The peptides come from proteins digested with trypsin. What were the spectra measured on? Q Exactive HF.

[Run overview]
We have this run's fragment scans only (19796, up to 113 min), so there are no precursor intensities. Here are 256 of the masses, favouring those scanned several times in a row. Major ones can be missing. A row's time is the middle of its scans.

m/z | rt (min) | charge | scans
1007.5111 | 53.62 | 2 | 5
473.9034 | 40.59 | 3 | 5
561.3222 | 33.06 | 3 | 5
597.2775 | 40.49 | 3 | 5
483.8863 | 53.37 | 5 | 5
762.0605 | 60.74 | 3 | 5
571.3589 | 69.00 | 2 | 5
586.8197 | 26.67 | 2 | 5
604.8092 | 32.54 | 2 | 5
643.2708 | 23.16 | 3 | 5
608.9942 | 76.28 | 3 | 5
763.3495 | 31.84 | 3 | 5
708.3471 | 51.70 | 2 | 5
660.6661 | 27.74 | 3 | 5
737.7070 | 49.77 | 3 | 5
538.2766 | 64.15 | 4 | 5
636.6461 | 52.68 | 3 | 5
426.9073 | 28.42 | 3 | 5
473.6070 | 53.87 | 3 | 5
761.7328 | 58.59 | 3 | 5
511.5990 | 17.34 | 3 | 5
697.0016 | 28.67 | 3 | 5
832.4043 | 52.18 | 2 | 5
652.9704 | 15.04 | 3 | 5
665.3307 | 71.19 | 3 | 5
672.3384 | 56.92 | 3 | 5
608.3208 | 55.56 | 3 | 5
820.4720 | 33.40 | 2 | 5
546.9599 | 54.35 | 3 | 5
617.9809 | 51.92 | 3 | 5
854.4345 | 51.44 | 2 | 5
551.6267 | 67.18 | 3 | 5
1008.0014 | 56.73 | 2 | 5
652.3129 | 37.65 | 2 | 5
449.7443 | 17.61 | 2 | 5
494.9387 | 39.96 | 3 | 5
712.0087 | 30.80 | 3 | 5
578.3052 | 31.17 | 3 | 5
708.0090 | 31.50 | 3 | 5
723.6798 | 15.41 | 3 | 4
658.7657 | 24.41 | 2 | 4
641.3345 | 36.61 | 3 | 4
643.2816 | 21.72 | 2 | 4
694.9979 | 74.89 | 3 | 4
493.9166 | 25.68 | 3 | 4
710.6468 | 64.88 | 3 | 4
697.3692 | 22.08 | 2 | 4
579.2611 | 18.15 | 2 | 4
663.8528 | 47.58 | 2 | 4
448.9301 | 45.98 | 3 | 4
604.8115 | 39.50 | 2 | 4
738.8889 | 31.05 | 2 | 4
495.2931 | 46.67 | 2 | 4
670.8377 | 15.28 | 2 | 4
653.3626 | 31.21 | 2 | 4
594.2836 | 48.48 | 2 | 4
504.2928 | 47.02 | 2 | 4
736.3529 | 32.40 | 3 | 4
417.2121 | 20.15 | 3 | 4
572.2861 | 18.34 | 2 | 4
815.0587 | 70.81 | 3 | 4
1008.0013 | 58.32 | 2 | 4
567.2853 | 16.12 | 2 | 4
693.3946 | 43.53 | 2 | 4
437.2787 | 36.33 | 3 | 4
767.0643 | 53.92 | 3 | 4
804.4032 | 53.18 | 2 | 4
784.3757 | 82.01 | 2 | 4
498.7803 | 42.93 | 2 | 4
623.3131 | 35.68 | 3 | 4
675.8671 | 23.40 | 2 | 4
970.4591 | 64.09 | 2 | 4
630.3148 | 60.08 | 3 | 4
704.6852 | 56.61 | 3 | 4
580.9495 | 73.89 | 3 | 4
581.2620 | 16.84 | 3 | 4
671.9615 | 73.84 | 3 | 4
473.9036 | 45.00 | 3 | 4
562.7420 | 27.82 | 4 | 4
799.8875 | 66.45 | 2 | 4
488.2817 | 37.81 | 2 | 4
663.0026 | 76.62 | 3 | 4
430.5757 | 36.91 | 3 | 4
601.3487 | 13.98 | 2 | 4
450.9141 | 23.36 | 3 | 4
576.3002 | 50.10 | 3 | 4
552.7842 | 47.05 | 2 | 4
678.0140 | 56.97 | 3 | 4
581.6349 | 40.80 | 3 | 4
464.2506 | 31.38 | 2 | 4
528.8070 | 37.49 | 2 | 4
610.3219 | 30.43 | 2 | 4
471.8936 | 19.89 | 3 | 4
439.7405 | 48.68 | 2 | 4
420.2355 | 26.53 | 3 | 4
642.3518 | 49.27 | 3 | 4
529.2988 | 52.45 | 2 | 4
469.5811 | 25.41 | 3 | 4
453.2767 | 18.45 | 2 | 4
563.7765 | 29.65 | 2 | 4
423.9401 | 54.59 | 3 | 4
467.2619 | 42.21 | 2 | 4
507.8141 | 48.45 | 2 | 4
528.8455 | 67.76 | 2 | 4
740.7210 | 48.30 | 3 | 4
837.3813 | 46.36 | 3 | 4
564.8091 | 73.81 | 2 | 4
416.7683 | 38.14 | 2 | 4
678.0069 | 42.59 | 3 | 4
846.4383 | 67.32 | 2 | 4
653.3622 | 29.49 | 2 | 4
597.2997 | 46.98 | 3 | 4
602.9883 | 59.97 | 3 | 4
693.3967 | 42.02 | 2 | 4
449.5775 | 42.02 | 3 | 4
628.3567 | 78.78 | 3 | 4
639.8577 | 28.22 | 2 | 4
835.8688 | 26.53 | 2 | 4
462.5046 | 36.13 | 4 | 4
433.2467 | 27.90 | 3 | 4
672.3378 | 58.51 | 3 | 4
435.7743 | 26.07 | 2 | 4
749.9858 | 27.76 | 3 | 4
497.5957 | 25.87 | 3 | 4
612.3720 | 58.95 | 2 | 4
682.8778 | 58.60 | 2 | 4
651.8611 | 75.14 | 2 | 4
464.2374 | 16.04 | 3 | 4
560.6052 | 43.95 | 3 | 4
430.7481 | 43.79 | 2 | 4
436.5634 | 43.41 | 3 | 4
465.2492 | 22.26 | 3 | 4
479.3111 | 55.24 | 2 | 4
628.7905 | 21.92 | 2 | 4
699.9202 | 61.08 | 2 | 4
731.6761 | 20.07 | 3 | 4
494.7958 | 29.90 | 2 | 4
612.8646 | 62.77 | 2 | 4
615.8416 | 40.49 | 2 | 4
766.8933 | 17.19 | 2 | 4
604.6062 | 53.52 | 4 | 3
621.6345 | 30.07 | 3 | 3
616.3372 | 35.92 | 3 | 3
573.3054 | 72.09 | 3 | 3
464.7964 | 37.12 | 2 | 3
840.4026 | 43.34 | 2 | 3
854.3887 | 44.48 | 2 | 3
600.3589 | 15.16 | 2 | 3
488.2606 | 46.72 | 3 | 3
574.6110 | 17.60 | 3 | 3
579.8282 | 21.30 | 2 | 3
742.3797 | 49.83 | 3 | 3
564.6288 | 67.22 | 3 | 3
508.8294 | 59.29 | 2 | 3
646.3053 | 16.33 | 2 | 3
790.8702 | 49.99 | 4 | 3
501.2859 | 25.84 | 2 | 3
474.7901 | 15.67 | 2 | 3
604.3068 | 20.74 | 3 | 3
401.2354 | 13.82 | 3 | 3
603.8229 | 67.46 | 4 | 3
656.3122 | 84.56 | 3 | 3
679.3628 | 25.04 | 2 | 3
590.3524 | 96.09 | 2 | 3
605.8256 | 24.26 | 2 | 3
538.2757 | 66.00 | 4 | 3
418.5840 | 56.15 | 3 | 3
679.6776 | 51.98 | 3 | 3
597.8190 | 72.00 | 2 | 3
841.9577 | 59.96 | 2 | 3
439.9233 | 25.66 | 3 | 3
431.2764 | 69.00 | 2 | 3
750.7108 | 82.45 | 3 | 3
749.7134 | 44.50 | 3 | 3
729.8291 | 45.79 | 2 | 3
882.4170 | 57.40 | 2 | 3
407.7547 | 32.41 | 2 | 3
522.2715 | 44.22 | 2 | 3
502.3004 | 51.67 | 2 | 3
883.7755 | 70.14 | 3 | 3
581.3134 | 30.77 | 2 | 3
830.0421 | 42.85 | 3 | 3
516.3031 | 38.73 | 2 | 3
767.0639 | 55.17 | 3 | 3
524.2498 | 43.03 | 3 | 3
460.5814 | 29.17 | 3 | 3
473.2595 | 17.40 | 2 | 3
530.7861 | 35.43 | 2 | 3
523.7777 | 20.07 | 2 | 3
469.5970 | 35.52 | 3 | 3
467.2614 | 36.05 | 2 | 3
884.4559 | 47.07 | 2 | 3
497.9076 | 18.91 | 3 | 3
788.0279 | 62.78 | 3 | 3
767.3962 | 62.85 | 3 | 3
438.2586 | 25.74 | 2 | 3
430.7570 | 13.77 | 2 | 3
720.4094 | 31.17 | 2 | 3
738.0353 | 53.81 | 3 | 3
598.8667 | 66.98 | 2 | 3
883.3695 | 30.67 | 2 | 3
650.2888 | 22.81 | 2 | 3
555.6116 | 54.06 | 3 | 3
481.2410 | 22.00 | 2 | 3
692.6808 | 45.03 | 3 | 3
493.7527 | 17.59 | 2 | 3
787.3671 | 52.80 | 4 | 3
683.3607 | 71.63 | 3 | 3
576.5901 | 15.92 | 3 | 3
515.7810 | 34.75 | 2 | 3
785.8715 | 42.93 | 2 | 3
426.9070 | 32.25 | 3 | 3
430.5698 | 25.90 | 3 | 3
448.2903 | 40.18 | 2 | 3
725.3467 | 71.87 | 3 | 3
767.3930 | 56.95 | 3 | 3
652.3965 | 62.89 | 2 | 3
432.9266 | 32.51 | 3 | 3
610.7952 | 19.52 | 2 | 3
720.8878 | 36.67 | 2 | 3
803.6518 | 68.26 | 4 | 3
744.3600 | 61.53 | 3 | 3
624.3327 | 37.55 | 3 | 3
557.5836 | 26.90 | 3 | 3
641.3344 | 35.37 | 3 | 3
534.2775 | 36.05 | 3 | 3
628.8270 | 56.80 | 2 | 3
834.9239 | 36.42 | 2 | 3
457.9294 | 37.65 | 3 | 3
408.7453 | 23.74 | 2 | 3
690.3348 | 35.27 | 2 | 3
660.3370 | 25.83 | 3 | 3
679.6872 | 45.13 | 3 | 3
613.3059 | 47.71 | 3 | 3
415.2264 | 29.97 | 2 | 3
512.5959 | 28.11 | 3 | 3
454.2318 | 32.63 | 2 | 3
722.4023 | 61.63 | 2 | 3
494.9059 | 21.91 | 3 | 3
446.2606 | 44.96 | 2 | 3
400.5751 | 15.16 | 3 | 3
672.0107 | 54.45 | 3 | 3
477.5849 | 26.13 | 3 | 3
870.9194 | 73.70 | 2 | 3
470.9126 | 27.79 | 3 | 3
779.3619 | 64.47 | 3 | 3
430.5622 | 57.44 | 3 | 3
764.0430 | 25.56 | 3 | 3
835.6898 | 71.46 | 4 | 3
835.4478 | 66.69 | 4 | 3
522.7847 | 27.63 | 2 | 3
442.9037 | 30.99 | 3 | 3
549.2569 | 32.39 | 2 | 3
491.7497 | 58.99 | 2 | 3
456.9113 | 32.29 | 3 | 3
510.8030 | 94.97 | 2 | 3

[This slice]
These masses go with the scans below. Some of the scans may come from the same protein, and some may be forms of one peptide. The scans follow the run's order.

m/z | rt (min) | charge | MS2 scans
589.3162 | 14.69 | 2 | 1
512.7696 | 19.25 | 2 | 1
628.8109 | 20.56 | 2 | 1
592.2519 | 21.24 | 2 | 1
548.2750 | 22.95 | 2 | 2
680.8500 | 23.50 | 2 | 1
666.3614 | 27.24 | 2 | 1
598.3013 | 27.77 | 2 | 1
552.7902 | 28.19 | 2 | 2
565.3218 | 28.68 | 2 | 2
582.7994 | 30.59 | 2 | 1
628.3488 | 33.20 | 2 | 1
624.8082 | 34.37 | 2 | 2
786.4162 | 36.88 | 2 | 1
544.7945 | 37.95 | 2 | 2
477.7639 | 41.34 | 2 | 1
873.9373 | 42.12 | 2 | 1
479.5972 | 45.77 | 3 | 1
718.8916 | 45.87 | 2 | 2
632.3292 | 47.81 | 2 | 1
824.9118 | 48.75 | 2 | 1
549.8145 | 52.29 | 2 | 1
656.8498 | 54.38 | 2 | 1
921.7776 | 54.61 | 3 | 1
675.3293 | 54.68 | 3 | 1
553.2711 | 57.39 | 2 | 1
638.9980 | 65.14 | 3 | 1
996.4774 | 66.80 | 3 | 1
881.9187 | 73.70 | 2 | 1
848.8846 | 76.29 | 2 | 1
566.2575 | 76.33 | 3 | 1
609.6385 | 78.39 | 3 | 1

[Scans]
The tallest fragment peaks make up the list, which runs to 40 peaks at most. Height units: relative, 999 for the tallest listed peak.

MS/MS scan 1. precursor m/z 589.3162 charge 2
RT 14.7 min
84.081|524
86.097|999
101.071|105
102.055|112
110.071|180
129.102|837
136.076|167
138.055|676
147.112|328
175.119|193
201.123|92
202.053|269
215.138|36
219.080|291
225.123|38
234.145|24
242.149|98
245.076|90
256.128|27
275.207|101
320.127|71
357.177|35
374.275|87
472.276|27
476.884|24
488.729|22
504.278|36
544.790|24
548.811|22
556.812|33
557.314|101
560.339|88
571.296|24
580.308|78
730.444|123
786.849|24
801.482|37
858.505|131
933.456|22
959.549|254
Annotation: y1 at 147.112, y2 at 275.207, y3 at 374.275, y5 at 560.339, y7 at 730.444, y8 at 801.482, y9 at 858.505, y10 at 959.549, b2 at 219.080, b3 at 320.127, y1-H2O at 129.102, y4-NH3 at 472.276, y11-H2O++ at 544.790, b3-CH4SO at 256.128, parent-CH4SO++ at 557.314, parent-H2O++ at 580.308, internal-AGL at 242.149, internal-GLAD at 357.177, immonium K-NH3 at 84.081, immonium L/I at 86.097
Candidates, best first: {"AM[Oxidation]TGAGLADVKK": "secure, 99%"}

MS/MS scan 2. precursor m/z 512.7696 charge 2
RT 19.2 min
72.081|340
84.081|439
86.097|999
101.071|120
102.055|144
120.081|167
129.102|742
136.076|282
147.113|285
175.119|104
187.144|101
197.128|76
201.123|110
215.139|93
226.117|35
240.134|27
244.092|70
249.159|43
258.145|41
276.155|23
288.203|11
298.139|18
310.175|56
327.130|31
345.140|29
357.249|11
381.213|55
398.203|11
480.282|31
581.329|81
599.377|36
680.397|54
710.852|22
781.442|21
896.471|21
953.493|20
Annotation: y1 at 147.113, y2 at 310.175, y3 at 381.213, y4 at 480.282, y5 at 581.329, y6 at 680.397, y7 at 781.442, y8 at 896.471, y9 at 953.493, b3 at 244.092, b4 at 345.140, y1-H2O at 129.102, b4-H2O at 327.130, a2 at 101.071, immonium V at 72.081, immonium K-NH3 at 84.081, immonium Y at 136.076
Candidates, best first: {"AGDTVTVAYK": "secure, 99%"}

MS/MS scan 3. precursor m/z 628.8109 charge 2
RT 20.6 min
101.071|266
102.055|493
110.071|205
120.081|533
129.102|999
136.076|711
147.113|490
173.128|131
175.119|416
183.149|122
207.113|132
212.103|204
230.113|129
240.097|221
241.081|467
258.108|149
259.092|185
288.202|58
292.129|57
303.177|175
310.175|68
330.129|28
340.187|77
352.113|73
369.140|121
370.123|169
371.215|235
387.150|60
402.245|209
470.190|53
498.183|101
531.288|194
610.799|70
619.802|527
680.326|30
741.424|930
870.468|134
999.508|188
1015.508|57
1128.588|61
Annotation: y1 at 175.119, y2 at 303.177, y3 at 402.245, y4 at 531.288, y6 at 741.424, y6++ at 371.215, y7 at 870.468, y8 at 999.508, b2 at 258.108, b3 at 387.150, b2-H2O at 240.097, b2-NH3 at 241.081, b3-H2O at 369.140, b3-NH3 at 370.123, b4-H2O at 498.183, a1 at 101.071, a2 at 230.113, parent-H2O++ at 619.802, internal-EE at 259.092, internal-EPL at 340.187, immonium E at 102.055
Candidates, best first: {"QEEEPLEVQR": "secure, 99%"}

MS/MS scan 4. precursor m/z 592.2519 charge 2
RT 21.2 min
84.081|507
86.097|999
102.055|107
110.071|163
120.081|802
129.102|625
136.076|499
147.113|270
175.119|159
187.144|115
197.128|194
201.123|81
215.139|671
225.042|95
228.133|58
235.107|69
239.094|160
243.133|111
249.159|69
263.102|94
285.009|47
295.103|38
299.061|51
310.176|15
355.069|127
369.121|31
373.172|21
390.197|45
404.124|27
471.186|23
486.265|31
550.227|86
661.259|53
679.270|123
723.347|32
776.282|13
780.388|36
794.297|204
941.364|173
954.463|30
Annotation: y1 at 147.113, y4 at 550.227, y5 at 679.270, y7 at 941.364, y7++ at 471.186, b2 at 243.133, b3 at 390.197, b6 at 794.297, y1-H2O at 129.102, y3-NH3 at 373.172, y5-H2O at 661.259, a1 at 102.055, a2 at 215.139, internal-FD-CO at 235.107, internal-FD at 263.102, internal-EC[Carbamidomethyl]N at 404.124, immonium K-NH3 at 84.081, immonium L/I at 86.097, immonium F at 120.081
Candidates, best first: {"EIFDEC[Carbamidomethyl]NEK": "secure, 99%"}

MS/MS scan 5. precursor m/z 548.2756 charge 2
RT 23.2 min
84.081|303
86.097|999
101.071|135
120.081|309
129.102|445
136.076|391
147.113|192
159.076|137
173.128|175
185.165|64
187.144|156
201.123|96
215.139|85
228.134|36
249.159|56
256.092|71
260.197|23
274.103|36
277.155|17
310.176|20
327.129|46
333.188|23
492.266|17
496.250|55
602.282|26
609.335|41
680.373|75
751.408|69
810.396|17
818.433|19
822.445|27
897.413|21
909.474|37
Annotation: y3 at 333.188, y4 at 496.250, y5 at 609.335, y6 at 680.373, y7 at 751.408, y8 at 822.445, y9 at 909.474, b3 at 274.103, b3-H2O at 256.092, b4-H2O at 327.129, a2 at 159.076, internal-IY-CO at 249.159, internal-IY at 277.155, immonium L/I at 86.097, immonium Y at 136.076
Candidates, best first: {"DASAAAIYGTR": "secure, 99%"}

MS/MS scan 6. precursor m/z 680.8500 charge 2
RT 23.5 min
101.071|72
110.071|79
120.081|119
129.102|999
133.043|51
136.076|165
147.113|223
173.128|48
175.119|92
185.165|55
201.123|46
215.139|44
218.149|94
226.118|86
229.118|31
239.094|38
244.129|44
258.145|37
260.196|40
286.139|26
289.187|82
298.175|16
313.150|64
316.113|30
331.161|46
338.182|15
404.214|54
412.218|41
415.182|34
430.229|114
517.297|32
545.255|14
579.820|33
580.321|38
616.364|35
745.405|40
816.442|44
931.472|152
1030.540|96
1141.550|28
Annotation: y1 at 147.113, y2 at 218.149, y3 at 289.187, y4 at 404.214, y5 at 517.297, y6 at 616.364, y7 at 745.405, y8 at 816.442, y9 at 931.472, y10 at 1030.540, y11++ at 579.820, b3 at 331.161, b4 at 430.229, b5 at 545.255, y1-H2O at 129.102, y2-NH3 at 201.123, b3-H2O at 313.150, b4-H2O at 412.218, internal-VDA at 286.139, internal-DAE at 316.113, internal-VDAE at 415.182, y11++ isotope at 580.321
Candidates, best first: {"SDKVDAEVLDAAK": "secure, 99%"}

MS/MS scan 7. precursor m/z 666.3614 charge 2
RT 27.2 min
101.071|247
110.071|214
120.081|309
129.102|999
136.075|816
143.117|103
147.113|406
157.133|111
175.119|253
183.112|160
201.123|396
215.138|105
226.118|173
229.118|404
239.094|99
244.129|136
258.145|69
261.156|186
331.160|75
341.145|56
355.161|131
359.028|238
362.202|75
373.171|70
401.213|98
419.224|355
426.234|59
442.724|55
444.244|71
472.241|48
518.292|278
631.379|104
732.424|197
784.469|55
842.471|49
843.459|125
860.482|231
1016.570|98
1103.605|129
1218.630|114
Annotation: y1 at 147.113, y2 at 261.156, y3 at 362.202, y4 at 419.224, y5 at 518.292, y6 at 631.379, y7 at 732.424, y8 at 860.482, y10 at 1016.570, y11 at 1103.605, y12 at 1218.630, b2 at 229.118, b4 at 373.171, b5 at 472.241, y1-H2O at 129.102, y2-NH3 at 244.129, y4-H2O at 401.213, y8-H2O at 842.471, y8-NH3 at 843.459, b4-H2O at 355.161, a2 at 201.123, a5 at 444.244, internal-TI at 215.138, internal-VGT at 258.145, immonium Q at 101.071
Candidates, best first: {"IDSGVQTIVGTNK": "secure, 99%"}

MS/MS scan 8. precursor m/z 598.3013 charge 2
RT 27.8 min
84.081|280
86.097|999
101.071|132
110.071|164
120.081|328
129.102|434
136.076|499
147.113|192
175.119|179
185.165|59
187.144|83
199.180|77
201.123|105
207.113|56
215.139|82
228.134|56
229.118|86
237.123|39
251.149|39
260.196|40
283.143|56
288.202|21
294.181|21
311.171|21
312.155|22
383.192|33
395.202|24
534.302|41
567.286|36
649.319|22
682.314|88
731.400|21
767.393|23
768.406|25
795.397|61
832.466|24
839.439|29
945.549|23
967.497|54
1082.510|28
Annotation: y1 at 175.119, y3 at 395.202, y5 at 567.286, y6 at 682.314, y7 at 795.397, y10 at 1082.510, b2 at 229.118, b3-H2O at 312.155, b4-H2O at 383.192, a2 at 201.123, immonium L/I at 86.097, immonium Y at 136.076
Candidates, best first: {"IDTAIDATGYR": "secure, 99%"}

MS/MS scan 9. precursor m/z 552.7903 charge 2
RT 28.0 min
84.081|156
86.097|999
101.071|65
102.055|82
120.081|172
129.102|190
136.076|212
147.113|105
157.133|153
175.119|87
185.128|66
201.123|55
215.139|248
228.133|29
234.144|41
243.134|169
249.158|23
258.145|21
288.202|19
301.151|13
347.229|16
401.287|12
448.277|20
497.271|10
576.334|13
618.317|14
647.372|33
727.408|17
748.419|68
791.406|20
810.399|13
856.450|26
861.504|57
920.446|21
Annotation: y1 at 175.119, y2 at 288.202, y3 at 401.287, y6 at 791.406, y7 at 920.446, b2 at 185.128, y6-CH4SO at 727.408, y7-CH4SO at 856.450, a2 at 157.133, immonium L/I at 86.097, immonium E at 102.055
Candidates, best first: {"ALENEM[Oxidation]LLR": "secure, 99%"}
Apparently also in the isolation window: LEITAQTISK/2 at m/z 552.32, with y1 at 147.113, y2 at 234.144, b2 at 243.134, y3 at 347.229, y4 at 448.277, y5 at 576.334, y6 at 647.372, y7 at 748.419, y8 at 861.504

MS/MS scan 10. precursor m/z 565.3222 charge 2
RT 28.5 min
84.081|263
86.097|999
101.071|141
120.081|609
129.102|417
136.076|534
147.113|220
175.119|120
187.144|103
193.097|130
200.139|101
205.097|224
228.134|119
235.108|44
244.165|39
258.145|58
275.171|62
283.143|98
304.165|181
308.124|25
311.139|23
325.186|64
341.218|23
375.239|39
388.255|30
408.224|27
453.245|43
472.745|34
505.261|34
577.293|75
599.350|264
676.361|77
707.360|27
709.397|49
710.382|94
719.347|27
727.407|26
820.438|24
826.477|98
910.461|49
Annotation: y1 at 147.113, y2 at 275.171, y3 at 388.255, y5 at 599.350, y6 at 727.407, y7 at 826.477, b2 at 205.097, b3 at 304.165, y1-H2O at 129.102, y2-NH3 at 258.145, y6-NH3 at 710.382, internal-VQ-CO at 200.139, internal-VQ at 228.134, internal-VQP at 325.186, internal-QPNI at 453.245, immonium K-NH3 at 84.081, immonium L/I at 86.097, immonium Q at 101.071, immonium F at 120.081
Candidates, best first: {"FGVVQPNIQK": "secure, 99%"}
Apparently also in the isolation window: GYSFVTTAER/2 at m/z 565.78, with y1 at 175.119, b3 at 308.124, y5 at 577.293, y6 at 676.361, y8 at 910.461

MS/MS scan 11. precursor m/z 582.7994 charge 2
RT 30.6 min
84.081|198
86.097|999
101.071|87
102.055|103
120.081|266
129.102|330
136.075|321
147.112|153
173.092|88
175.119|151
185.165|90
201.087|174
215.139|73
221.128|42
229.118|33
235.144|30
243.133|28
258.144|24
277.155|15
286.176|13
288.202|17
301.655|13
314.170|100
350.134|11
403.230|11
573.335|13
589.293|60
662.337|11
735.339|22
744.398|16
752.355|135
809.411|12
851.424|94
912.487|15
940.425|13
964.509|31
Annotation: y1 at 175.119, y3 at 403.230, y5 at 589.293, y6 at 752.355, y7 at 851.424, y8 at 964.509, b2 at 201.087, b3 at 314.170, a2 at 173.092, a3 at 286.176, internal-EI-CO at 215.139, internal-ID at 229.118, internal-EI at 243.133, internal-YGE at 350.134, immonium L/I at 86.097, immonium E at 102.055, immonium Y at 136.075
Candidates, best first: {"AEIVYGEIDR": "secure, 99%"}

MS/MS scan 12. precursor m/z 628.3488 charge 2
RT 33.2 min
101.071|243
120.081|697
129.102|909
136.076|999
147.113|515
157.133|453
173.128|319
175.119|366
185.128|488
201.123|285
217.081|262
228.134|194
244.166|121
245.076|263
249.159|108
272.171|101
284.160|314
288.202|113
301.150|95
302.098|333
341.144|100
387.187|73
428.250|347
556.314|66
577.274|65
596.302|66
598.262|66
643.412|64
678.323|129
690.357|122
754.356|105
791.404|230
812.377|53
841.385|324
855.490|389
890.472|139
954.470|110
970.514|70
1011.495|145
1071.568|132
Annotation: y1 at 147.113, y6 at 643.412, y8 at 855.490, y8++ at 428.250, y9 at 970.514, y10 at 1071.568, b2 at 185.128, b8 at 812.377, y1-H2O at 129.102, a2 at 157.133, internal-PDQ at 341.144, internal-PDQAAL at 596.302, immonium Q at 101.071
Candidates, best first: {"LATDPDQAALLK": "secure, 99%"}

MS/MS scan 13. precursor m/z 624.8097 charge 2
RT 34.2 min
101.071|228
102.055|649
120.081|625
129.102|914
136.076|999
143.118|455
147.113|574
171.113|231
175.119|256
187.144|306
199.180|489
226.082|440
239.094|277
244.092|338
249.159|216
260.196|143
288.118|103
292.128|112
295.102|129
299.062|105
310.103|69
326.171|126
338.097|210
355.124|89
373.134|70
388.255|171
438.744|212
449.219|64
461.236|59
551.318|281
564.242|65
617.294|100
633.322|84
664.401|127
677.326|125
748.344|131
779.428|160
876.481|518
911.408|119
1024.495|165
Annotation: y1 at 147.113, y2 at 260.196, y4 at 388.255, y5 at 551.318, y6 at 664.401, y7 at 779.428, y8 at 876.481, y8++ at 438.744, b2 at 244.092, b3 at 373.134, y1-H2O at 129.102, b2-H2O at 226.082, b3-H2O at 355.124, a1 at 102.055, internal-YGA at 292.128, internal-PDI at 326.171, internal-PDIYGA at 617.294, immonium Y at 136.076
Candidates, best first: {"ENEPDIYGAIK": "secure, 99%"}

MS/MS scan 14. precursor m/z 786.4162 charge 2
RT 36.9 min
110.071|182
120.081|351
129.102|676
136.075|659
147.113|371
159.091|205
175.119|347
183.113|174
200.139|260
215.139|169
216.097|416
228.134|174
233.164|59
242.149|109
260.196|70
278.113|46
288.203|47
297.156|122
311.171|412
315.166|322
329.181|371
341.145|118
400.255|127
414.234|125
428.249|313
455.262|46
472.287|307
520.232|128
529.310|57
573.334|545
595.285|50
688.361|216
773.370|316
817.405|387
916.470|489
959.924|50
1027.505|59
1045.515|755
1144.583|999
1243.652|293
Annotation: y1 at 175.119, y2 at 288.203, y4 at 472.287, y5 at 573.334, y6 at 688.361, y7 at 817.405, y8 at 916.470, y9 at 1045.515, y10 at 1144.583, y11 at 1243.652, b3 at 329.181, b4 at 428.249, y4-NH3 at 455.262, y9-H2O at 1027.505, b2-H2O at 183.113, b3-H2O at 311.171, a4 at 400.255, internal-QV-CO at 200.139, internal-SQ at 216.097, internal-QV at 228.134, internal-SQV-H2O at 297.156, internal-SQV at 315.166, internal-SQVV at 414.234
Candidates, best first: {"ISQVVEVEDTPSIR": "secure, 99%"}

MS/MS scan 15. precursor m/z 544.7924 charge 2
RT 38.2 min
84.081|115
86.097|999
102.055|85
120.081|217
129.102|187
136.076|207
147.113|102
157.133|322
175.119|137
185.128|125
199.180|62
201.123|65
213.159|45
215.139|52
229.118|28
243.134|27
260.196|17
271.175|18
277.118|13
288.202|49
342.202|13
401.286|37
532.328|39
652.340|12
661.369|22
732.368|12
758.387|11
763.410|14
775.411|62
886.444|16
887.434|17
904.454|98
Against scan 9, this peptide measures about 16.00 Da lighter. The peaks in common include that scan's b2, y1, y2 and y3. Moved by the same mass: that scan's y6 to 775.411, y7 to 904.454.
Annotation: y1 at 175.119, y2 at 288.202, y3 at 401.286, y4 at 532.328, y5 at 661.369, y6 at 775.411, y7 at 904.454, b2 at 185.128, y2-NH3 at 271.175, y6-NH3 at 758.387, y7-H2O at 886.444, y7-NH3 at 887.434, a2 at 157.133, internal-LE-CO at 215.139, internal-LE at 243.134, immonium L/I at 86.097, immonium E at 102.055
Candidates, best first: {"ALENEMLLR": "secure, 99%"}

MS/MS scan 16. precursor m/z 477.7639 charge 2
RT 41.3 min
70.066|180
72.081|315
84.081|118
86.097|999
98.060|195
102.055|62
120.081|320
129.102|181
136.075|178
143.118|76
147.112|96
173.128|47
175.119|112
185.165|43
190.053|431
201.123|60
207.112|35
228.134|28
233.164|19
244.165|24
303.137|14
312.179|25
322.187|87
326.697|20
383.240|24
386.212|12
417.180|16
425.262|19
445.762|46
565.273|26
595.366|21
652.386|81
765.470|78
Annotation: y1 at 175.119, y2 at 312.179, y3 at 425.262, y5 at 595.366, y6 at 652.386, y6++ at 326.697, y7 at 765.470, y7++ at 383.240, b1 at 190.053, b2 at 303.137, b4 at 417.180, parent-CH4SO++ at 445.762, internal-LGG at 228.134, immonium L/I at 86.097
Candidates, best first: {"[Acetyl]-M[Oxidation]LGGLLHR": "secure, 99%"}

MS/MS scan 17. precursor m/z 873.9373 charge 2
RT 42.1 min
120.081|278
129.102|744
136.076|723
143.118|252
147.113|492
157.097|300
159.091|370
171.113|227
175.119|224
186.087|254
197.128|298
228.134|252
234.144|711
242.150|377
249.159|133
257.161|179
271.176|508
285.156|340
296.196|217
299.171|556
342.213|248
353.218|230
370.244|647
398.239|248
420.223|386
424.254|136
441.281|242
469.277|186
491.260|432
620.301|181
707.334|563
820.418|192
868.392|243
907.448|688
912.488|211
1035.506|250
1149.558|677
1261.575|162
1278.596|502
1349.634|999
Annotation: y1 at 147.113, y2 at 234.144, y3 at 420.223, y4 at 491.260, y5 at 620.301, y6 at 707.334, y7 at 820.418, y8 at 907.448, y9 at 1035.506, y10 at 1149.558, y11 at 1278.596, y12 at 1349.634, b2 at 157.097, b3 at 228.134, b4 at 285.156, b5 at 398.239, b6 at 469.277, y11-NH3 at 1261.575, a2 at 129.102, a4 at 257.161, a5 at 370.244, a6 at 441.281, internal-GL-CO at 143.118, internal-GL at 171.113, internal-GAG at 186.087, internal-AGL at 242.150, internal-GAGL at 299.171, immonium W at 159.091
Candidates, best first: {"VGAGLAENQSLSEAWSK": "secure, 99%"}

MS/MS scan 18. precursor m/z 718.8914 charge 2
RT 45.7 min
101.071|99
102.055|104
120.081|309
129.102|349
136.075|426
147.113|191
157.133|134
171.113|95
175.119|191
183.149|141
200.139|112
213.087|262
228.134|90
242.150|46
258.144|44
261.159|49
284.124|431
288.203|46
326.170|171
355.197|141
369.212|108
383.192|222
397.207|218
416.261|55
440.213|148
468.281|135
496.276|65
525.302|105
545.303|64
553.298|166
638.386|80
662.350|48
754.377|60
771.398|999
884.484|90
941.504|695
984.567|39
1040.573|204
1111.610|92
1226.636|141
Annotation: y1 at 175.119, y2 at 288.203, y3 at 416.261, y4 at 545.303, y6 at 771.398, y7 at 884.484, y8 at 941.504, y9 at 1040.573, y10 at 1111.610, y11 at 1226.636, y12++ at 662.350, b3 at 326.170, b4 at 397.207, b5 at 496.276, b6 at 553.298, y6-NH3 at 754.377, a2 at 183.149, a4 at 369.212, a5 at 468.281, a6 at 525.302, internal-AV at 171.113, internal-PD at 213.087, internal-AVG at 228.134, internal-QL at 242.150, internal-PDA at 284.124, internal-PDAV at 383.192, internal-PDAVG at 440.213, immonium Q at 101.071, immonium E at 102.055
Candidates, best first: {"LPDAVGIPEEQLR": "secure, 99%"}

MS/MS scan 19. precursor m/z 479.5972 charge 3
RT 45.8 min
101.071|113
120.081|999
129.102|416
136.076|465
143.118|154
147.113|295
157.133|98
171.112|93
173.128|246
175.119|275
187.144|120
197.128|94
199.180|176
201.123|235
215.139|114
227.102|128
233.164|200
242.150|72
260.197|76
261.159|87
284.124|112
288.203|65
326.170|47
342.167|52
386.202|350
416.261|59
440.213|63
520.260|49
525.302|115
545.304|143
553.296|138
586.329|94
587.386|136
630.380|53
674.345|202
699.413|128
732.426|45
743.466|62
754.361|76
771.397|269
Same neutral mass as scan 18, at another charge and at about the same time. The peaks in common include that scan's b3, b6, y1, y2, y3, y4 and y6.
Annotation: y1 at 175.119, y2 at 288.203, y3 at 416.261, y4 at 545.304, y5 at 674.345, y6 at 771.397, y6++ at 386.202, b3 at 326.170, b6 at 553.296, a6 at 525.302, internal-PDA at 284.124, internal-PDAVG at 440.213, immonium Q at 101.071
Candidates, best first: {"LPDAVGIPEEQLR": "secure, 99%"}

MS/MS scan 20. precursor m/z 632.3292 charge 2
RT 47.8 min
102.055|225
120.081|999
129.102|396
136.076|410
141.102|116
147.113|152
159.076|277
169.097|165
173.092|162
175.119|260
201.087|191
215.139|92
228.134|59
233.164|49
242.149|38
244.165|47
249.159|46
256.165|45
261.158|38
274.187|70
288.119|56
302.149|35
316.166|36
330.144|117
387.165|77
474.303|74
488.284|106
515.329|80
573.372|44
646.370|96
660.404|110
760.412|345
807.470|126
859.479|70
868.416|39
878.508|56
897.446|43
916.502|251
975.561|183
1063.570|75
Annotation: y1 at 175.119, y2 at 274.187, y4 at 515.329, y5 at 646.370, y6 at 760.412, y7 at 859.479, y8 at 916.502, y9 at 1063.570, b2 at 201.087, b3-H2O at 330.144, b4-H2O at 387.165, a1 at 102.055, a2 at 173.092, internal-QI at 242.149, immonium F at 120.081
Candidates, best first: {"EAFGVNMQIVR": "secure, 99%"}
Apparently also in the isolation window: SAEPAFSVLVSR/2 at m/z 631.84, with b2 at 159.076, b3 at 288.119, y4 at 474.303, y5 at 573.372, y6 at 660.404, y7 at 807.470, y8 at 878.508, y9 at 975.561

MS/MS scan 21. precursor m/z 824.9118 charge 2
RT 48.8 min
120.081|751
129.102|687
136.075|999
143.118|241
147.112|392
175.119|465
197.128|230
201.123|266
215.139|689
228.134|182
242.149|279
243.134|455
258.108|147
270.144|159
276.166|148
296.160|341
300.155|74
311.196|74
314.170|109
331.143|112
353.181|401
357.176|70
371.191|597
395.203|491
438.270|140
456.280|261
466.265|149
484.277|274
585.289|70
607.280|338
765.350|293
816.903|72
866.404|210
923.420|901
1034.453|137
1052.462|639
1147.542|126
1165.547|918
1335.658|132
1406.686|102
Annotation: y1 at 175.119, y3 at 395.203, y5 at 607.280, y7 at 765.350, y8 at 866.404, y9 at 923.420, y10 at 1052.462, y11 at 1165.547, y13 at 1335.658, y14 at 1406.686, b2 at 243.134, b3 at 314.170, b4 at 371.191, b5 at 484.277, y10-H2O at 1034.453, y11-H2O at 1147.542, b3-H2O at 296.160, b4-H2O at 353.181, b5-H2O at 466.265, a2 at 215.139, a5 at 456.280, internal-IAG at 242.149, internal-LEG at 300.155, internal-TGTP at 357.176, immonium Y at 136.075
Candidates, best first: {"EIAGILEGTGTPDYGR": "secure, 99%"}

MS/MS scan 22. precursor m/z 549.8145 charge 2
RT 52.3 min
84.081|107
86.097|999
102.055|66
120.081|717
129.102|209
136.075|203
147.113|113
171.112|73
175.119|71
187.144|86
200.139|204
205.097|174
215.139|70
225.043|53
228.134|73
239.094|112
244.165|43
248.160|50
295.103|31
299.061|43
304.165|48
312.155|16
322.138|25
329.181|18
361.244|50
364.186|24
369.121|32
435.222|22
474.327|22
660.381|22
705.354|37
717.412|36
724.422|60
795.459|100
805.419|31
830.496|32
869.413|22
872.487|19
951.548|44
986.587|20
Annotation: y1 at 147.113, y2 at 248.160, y3 at 361.244, y4 at 474.327, y6 at 724.422, y7 at 795.459, y9 at 951.548, b2 at 205.097, b3 at 304.165, y1-H2O at 129.102, internal-VA at 171.112, internal-LT-CO at 187.144, internal-LT at 215.139, internal-GVA at 228.134, internal-ASY at 322.138, internal-SYL at 364.186, internal-ASYL at 435.222, immonium K-NH3 at 84.081, immonium L/I at 86.097, immonium F at 120.081, immonium Y at 136.075
Candidates, best first: {"FGVASYLLTK": "secure, 99%"}

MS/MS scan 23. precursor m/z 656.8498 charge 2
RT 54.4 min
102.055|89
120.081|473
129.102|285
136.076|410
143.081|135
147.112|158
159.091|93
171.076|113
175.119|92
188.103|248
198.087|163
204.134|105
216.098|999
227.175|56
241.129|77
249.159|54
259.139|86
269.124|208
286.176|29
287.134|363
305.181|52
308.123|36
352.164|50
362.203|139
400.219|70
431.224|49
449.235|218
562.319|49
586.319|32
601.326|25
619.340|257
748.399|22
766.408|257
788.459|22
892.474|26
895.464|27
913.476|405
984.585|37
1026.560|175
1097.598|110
Annotation: y1 at 147.112, y2 at 204.134, y3 at 305.181, y4 at 362.203, y5 at 449.235, y6 at 562.319, y7 at 619.340, y8 at 766.408, y9 at 913.476, y10 at 1026.560, y11 at 1097.598, b2 at 216.098, b3 at 287.134, b4 at 400.219, y1-H2O at 129.102, y5-H2O at 431.224, y7-H2O at 601.326, y8-H2O at 748.399, y9-H2O at 895.464, b2-H2O at 198.087, b3-H2O at 269.124, a2 at 188.103, a3 at 259.139, internal-TAI at 286.176, internal-FFG at 352.164, immonium F at 120.081
Candidates, best first: {"NTAIFFGLSGTGK": "secure, 99%"}

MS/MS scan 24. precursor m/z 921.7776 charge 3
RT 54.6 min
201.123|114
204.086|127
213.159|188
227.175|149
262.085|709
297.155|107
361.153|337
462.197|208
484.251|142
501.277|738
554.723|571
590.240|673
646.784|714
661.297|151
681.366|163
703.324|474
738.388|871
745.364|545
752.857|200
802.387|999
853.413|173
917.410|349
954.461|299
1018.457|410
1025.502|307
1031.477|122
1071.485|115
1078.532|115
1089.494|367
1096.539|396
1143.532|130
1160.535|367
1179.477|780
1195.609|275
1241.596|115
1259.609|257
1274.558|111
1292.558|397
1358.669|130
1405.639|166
Annotation: y4 at 501.277, y6 at 745.364, y7 at 802.387, y8 at 917.410, y9 at 1018.457, y10 at 1089.494, y11 at 1160.535, y12 at 1259.609, y13 at 1358.669, b12 at 1179.477, b13 at 1292.558, b14 at 1405.639, y4-NH3 at 484.251, y6-CH4SO at 681.366, y7-CH4SO at 738.388, y8-CH4SO at 853.413, y9-CH4SO at 954.461, y10-CH4SO at 1025.502, y10-H2O at 1071.485, y11-CH4SO at 1096.539, y12-CH4SO at 1195.609, y12-H2O at 1241.596, b13-H2O at 1274.558, internal-VT at 201.123, internal-LV at 213.159, internal-IL at 227.175
Candidates, best first: {"NMVTGAAQM[Dioxidation]DGAILVVAATDGPM[Oxidation]PQTR": "outside chance, 20%", "NM[Dioxidation]VTGAAQMDGAILVVAATDGPM[Oxidation]PQTR": "outside chance, 15%"}

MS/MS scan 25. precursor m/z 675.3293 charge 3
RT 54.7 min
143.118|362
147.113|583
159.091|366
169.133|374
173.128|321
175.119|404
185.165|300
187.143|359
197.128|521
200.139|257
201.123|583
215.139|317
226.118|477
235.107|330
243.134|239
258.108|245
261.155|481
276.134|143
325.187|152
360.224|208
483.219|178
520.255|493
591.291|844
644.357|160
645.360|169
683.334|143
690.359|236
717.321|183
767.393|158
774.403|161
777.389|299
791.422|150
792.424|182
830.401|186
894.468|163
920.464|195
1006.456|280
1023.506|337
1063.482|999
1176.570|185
Annotation: y1 at 147.113, y2 at 261.155, y3 at 360.224, y4 at 520.255, y5 at 591.291, y6 at 690.359, y7 at 777.389, y10 at 1006.456, y11 at 1063.482, y12 at 1176.570, b3-H2O at 226.118, b6-H2O at 483.219, b8-H2O at 717.321, b9-H2O at 830.401, internal-SL-CO at 173.128, internal-SL at 201.123, internal-FS at 235.107, internal-AEG at 258.108, internal-GAF at 276.134
Candidates, best first: {"ATAEGAFSLIGGGDSVAC[Carbamidomethyl]VNK": "secure, 99%"}

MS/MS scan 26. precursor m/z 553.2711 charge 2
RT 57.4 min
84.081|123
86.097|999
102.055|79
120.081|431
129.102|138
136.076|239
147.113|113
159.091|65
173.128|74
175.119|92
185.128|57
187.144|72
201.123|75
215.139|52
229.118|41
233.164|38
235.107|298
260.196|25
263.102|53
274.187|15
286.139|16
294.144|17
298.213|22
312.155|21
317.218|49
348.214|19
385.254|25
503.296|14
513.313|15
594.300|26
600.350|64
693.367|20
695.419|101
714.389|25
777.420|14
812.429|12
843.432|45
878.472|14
Annotation: y1 at 147.113, y2 at 260.196, y3 at 317.218, y4 at 503.296, y5 at 600.350, y6 at 714.389, y7 at 843.432, b2 at 263.102, y1-H2O at 129.102, a2 at 235.107, immonium K-NH3 at 84.081, immonium L/I at 86.097, immonium E at 102.055, immonium F at 120.081, immonium W at 159.091
Candidates, best first: {"DFENPWGLK": "secure, 99%"}

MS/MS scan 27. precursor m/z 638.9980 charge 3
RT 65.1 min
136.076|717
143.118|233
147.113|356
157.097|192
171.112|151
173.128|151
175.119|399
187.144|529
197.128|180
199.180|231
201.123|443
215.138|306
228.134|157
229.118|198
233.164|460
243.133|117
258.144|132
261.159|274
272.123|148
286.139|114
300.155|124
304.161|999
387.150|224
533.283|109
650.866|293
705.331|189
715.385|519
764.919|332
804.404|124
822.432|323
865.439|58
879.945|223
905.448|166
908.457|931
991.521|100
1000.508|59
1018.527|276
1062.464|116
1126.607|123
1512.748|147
Annotation: y1 at 175.119, y2 at 304.161, y11++ at 650.866, y12++ at 715.385, y13++ at 764.919, y14++ at 822.432, y15++ at 879.945, y16++ at 908.457, b2 at 157.097, b3 at 272.123, b4 at 387.150, y8-NH3 at 1000.508, internal-AV-CO at 143.118, internal-AV at 171.112, internal-LT-CO at 187.144, internal-LT-H2O at 197.128, internal-VE-CO at 201.123, internal-LT at 215.138, internal-VE at 229.118, internal-VEA at 300.155
Candidates, best first: {"VGDDVEAVILTLDRDER": "secure, 99%"}

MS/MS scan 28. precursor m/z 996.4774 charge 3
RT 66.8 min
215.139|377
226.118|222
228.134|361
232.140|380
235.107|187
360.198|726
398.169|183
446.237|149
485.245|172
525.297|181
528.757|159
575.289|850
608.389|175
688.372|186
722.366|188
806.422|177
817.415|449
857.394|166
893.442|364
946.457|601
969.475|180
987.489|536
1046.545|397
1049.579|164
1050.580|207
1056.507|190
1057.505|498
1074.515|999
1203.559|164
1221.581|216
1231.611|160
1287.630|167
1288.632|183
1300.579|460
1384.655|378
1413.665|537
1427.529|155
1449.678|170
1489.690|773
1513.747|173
Annotation: y2 at 232.140, y4 at 360.198, y6 at 575.289, y7 at 688.372, y8 at 817.415, y9 at 946.457, y10 at 1074.515, y13 at 1287.630, y15 at 1489.690, b9 at 987.489, b11 at 1221.581, b12 at 1384.655, y10-H2O at 1056.507, y10-H2O++ at 528.757, b9-H2O at 969.475, internal-TI at 215.139, internal-VQ at 228.134, internal-YA at 235.107, internal-YAY at 398.169, y10-H2O isotope at 1057.505, y13 isotope at 1288.632
Candidates, best first: {"LGNVM[Oxidation]NQTIYAYISDGGVQEEISQGAGR isolated at M+1": "probable, 90%"}

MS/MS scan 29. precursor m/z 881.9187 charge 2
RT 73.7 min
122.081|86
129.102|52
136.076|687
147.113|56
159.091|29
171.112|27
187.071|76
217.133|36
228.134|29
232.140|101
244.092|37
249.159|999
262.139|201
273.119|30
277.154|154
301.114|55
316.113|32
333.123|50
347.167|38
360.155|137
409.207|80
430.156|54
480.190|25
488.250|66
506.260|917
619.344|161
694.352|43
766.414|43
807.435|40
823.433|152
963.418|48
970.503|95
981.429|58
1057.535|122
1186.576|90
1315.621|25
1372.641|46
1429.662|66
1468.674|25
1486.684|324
Annotation: y1 at 147.113, y2 at 262.139, y3 at 409.207, y4 at 506.260, y5 at 619.344, y6 at 766.414, y7 at 823.433, y8 at 970.503, y9 at 1057.535, y10 at 1186.576, y11 at 1315.621, y12 at 1372.641, y13 at 1429.662, y14 at 1486.684, b2 at 277.154, y1-H2O at 129.102, y4-H2O at 488.250, y14-H2O at 1468.674, a2 at 249.159, internal-IG at 171.112, internal-GE at 187.071, internal-IGG at 228.134, internal-GGE at 244.092, internal-GGGE at 301.114, internal-GEE at 316.113, internal-PFD at 360.155, immonium Y at 136.076
Candidates, best first: {"YIGGGEESFGFLPFDK": "secure, 99%"}

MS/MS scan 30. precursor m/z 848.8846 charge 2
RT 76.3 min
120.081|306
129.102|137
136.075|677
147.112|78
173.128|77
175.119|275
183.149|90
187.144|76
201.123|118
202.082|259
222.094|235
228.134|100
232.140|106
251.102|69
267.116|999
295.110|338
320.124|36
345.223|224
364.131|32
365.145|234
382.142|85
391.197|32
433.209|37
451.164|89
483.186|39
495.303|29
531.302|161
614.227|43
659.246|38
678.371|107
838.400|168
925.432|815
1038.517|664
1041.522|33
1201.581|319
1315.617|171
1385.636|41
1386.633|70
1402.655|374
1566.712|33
Annotation: y1 at 175.119, y3 at 345.223, y4 at 531.302, y5 at 678.371, y6 at 838.400, y7 at 925.432, y8 at 1038.517, y9 at 1201.581, y10 at 1315.617, y11 at 1402.655, b2 at 295.110, b3 at 382.142, b5 at 659.246, y11-NH3 at 1385.636, b3-H2O at 364.131, a2 at 267.116, internal-LS-CO at 173.128, internal-LS at 201.123, internal-SN at 202.082, internal-YS at 251.102, internal-YSN at 365.145, internal-NYL at 391.197, immonium F at 120.081, immonium Y at 136.075, y11-NH3 isotope at 1386.633
Candidates, best first: {"MYSNYLSC[Carbamidomethyl]FWGLR": "secure, 99%"}

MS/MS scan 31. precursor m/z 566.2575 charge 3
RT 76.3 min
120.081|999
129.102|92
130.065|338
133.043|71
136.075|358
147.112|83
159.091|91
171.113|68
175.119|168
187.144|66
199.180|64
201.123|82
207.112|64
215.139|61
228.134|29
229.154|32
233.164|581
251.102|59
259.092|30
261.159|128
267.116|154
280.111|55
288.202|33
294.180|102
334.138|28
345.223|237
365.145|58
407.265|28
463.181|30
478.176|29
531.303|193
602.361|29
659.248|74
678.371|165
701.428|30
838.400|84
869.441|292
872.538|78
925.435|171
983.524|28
Same neutral mass as scan 30, in a different charge state and at about the same time. Recurring here: scan 30's b5, y1, y3, y4, y5, y6 and y7.
Annotation: y1 at 175.119, y2 at 288.202, y3 at 345.223, y4 at 531.303, y5 at 678.371, y6 at 838.400, y7 at 925.435, b5 at 659.248, b4-H2O at 478.176, a2 at 267.116, internal-GL at 171.113, internal-LS at 201.123, internal-YS at 251.102, internal-YSN at 365.145, immonium F at 120.081, immonium C(cam) at 133.043, immonium Y at 136.075, immonium W at 159.091
Candidates, best first: {"MYSNYLSC[Carbamidomethyl]FWGLR": "secure, 99%"}

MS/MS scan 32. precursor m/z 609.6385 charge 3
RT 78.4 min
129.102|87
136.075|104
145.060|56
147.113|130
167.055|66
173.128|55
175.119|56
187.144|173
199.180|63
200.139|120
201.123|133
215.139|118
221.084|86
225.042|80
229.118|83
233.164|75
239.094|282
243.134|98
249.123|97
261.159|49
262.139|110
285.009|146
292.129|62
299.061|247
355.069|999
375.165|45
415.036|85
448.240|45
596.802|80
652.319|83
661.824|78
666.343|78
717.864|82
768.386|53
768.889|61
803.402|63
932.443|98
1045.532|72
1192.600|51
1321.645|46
Annotation: y1 at 147.113, y2 at 262.139, y4 at 448.240, y6 at 666.343, y7 at 803.402, y8 at 932.443, y9 at 1045.532, y10 at 1192.600, y10++ at 596.802, y11 at 1321.645, y12++ at 717.864, y13++ at 768.386, b2 at 145.060, b3 at 292.129, y1-H2O at 129.102, y11-H2O++ at 652.319, b4-H2O at 375.165, y13++ isotope at 768.889
Candidates, best first: {"SGFTLEFLEHAFSVDK": "secure, 99%"}

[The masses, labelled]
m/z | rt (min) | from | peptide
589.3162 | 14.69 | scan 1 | AM[Oxidation]TGAGLADVKK
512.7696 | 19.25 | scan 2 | AGDTVTVAYK
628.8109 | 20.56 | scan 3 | QEEEPLEVQR
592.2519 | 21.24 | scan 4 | EIFDEC[Carbamidomethyl]NEK
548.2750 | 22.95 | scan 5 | DASAAAIYGTR
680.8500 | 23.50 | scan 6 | SDKVDAEVLDAAK
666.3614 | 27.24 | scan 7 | IDSGVQTIVGTNK
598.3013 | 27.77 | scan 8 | IDTAIDATGYR
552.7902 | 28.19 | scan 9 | ALENEM[Oxidation]LLR
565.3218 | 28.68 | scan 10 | FGVVQPNIQK
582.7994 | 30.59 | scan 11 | AEIVYGEIDR
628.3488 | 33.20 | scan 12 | LATDPDQAALLK
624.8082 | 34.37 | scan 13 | ENEPDIYGAIK
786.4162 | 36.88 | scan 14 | ISQVVEVEDTPSIR
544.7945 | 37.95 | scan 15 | ALENEMLLR
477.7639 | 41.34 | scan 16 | [Acetyl]-M[Oxidation]LGGLLHR
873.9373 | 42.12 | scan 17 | VGAGLAENQSLSEAWSK
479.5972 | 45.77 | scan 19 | LPDAVGIPEEQLR
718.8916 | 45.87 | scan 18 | LPDAVGIPEEQLR
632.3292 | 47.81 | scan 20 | EAFGVNMQIVR
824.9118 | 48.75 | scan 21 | EIAGILEGTGTPDYGR
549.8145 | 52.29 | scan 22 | FGVASYLLTK
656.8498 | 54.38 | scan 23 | NTAIFFGLSGTGK
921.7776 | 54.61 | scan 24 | NMVTGAAQM[Dioxidation]DGAILVVAATDGPM[Oxidation]PQTR (only a guess)
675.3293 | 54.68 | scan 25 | ATAEGAFSLIGGGDSVAC[Carbamidomethyl]VNK
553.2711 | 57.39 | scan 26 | DFENPWGLK
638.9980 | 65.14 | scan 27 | VGDDVEAVILTLDRDER
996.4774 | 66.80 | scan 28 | LGNVM[Oxidation]NQTIYAYISDGGVQEEISQGAGR isolated at M+1
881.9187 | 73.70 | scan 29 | YIGGGEESFGFLPFDK
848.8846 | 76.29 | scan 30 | MYSNYLSC[Carbamidomethyl]FWGLR
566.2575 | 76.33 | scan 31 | MYSNYLSC[Carbamidomethyl]FWGLR
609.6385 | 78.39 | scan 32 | SGFTLEFLEHAFSVDK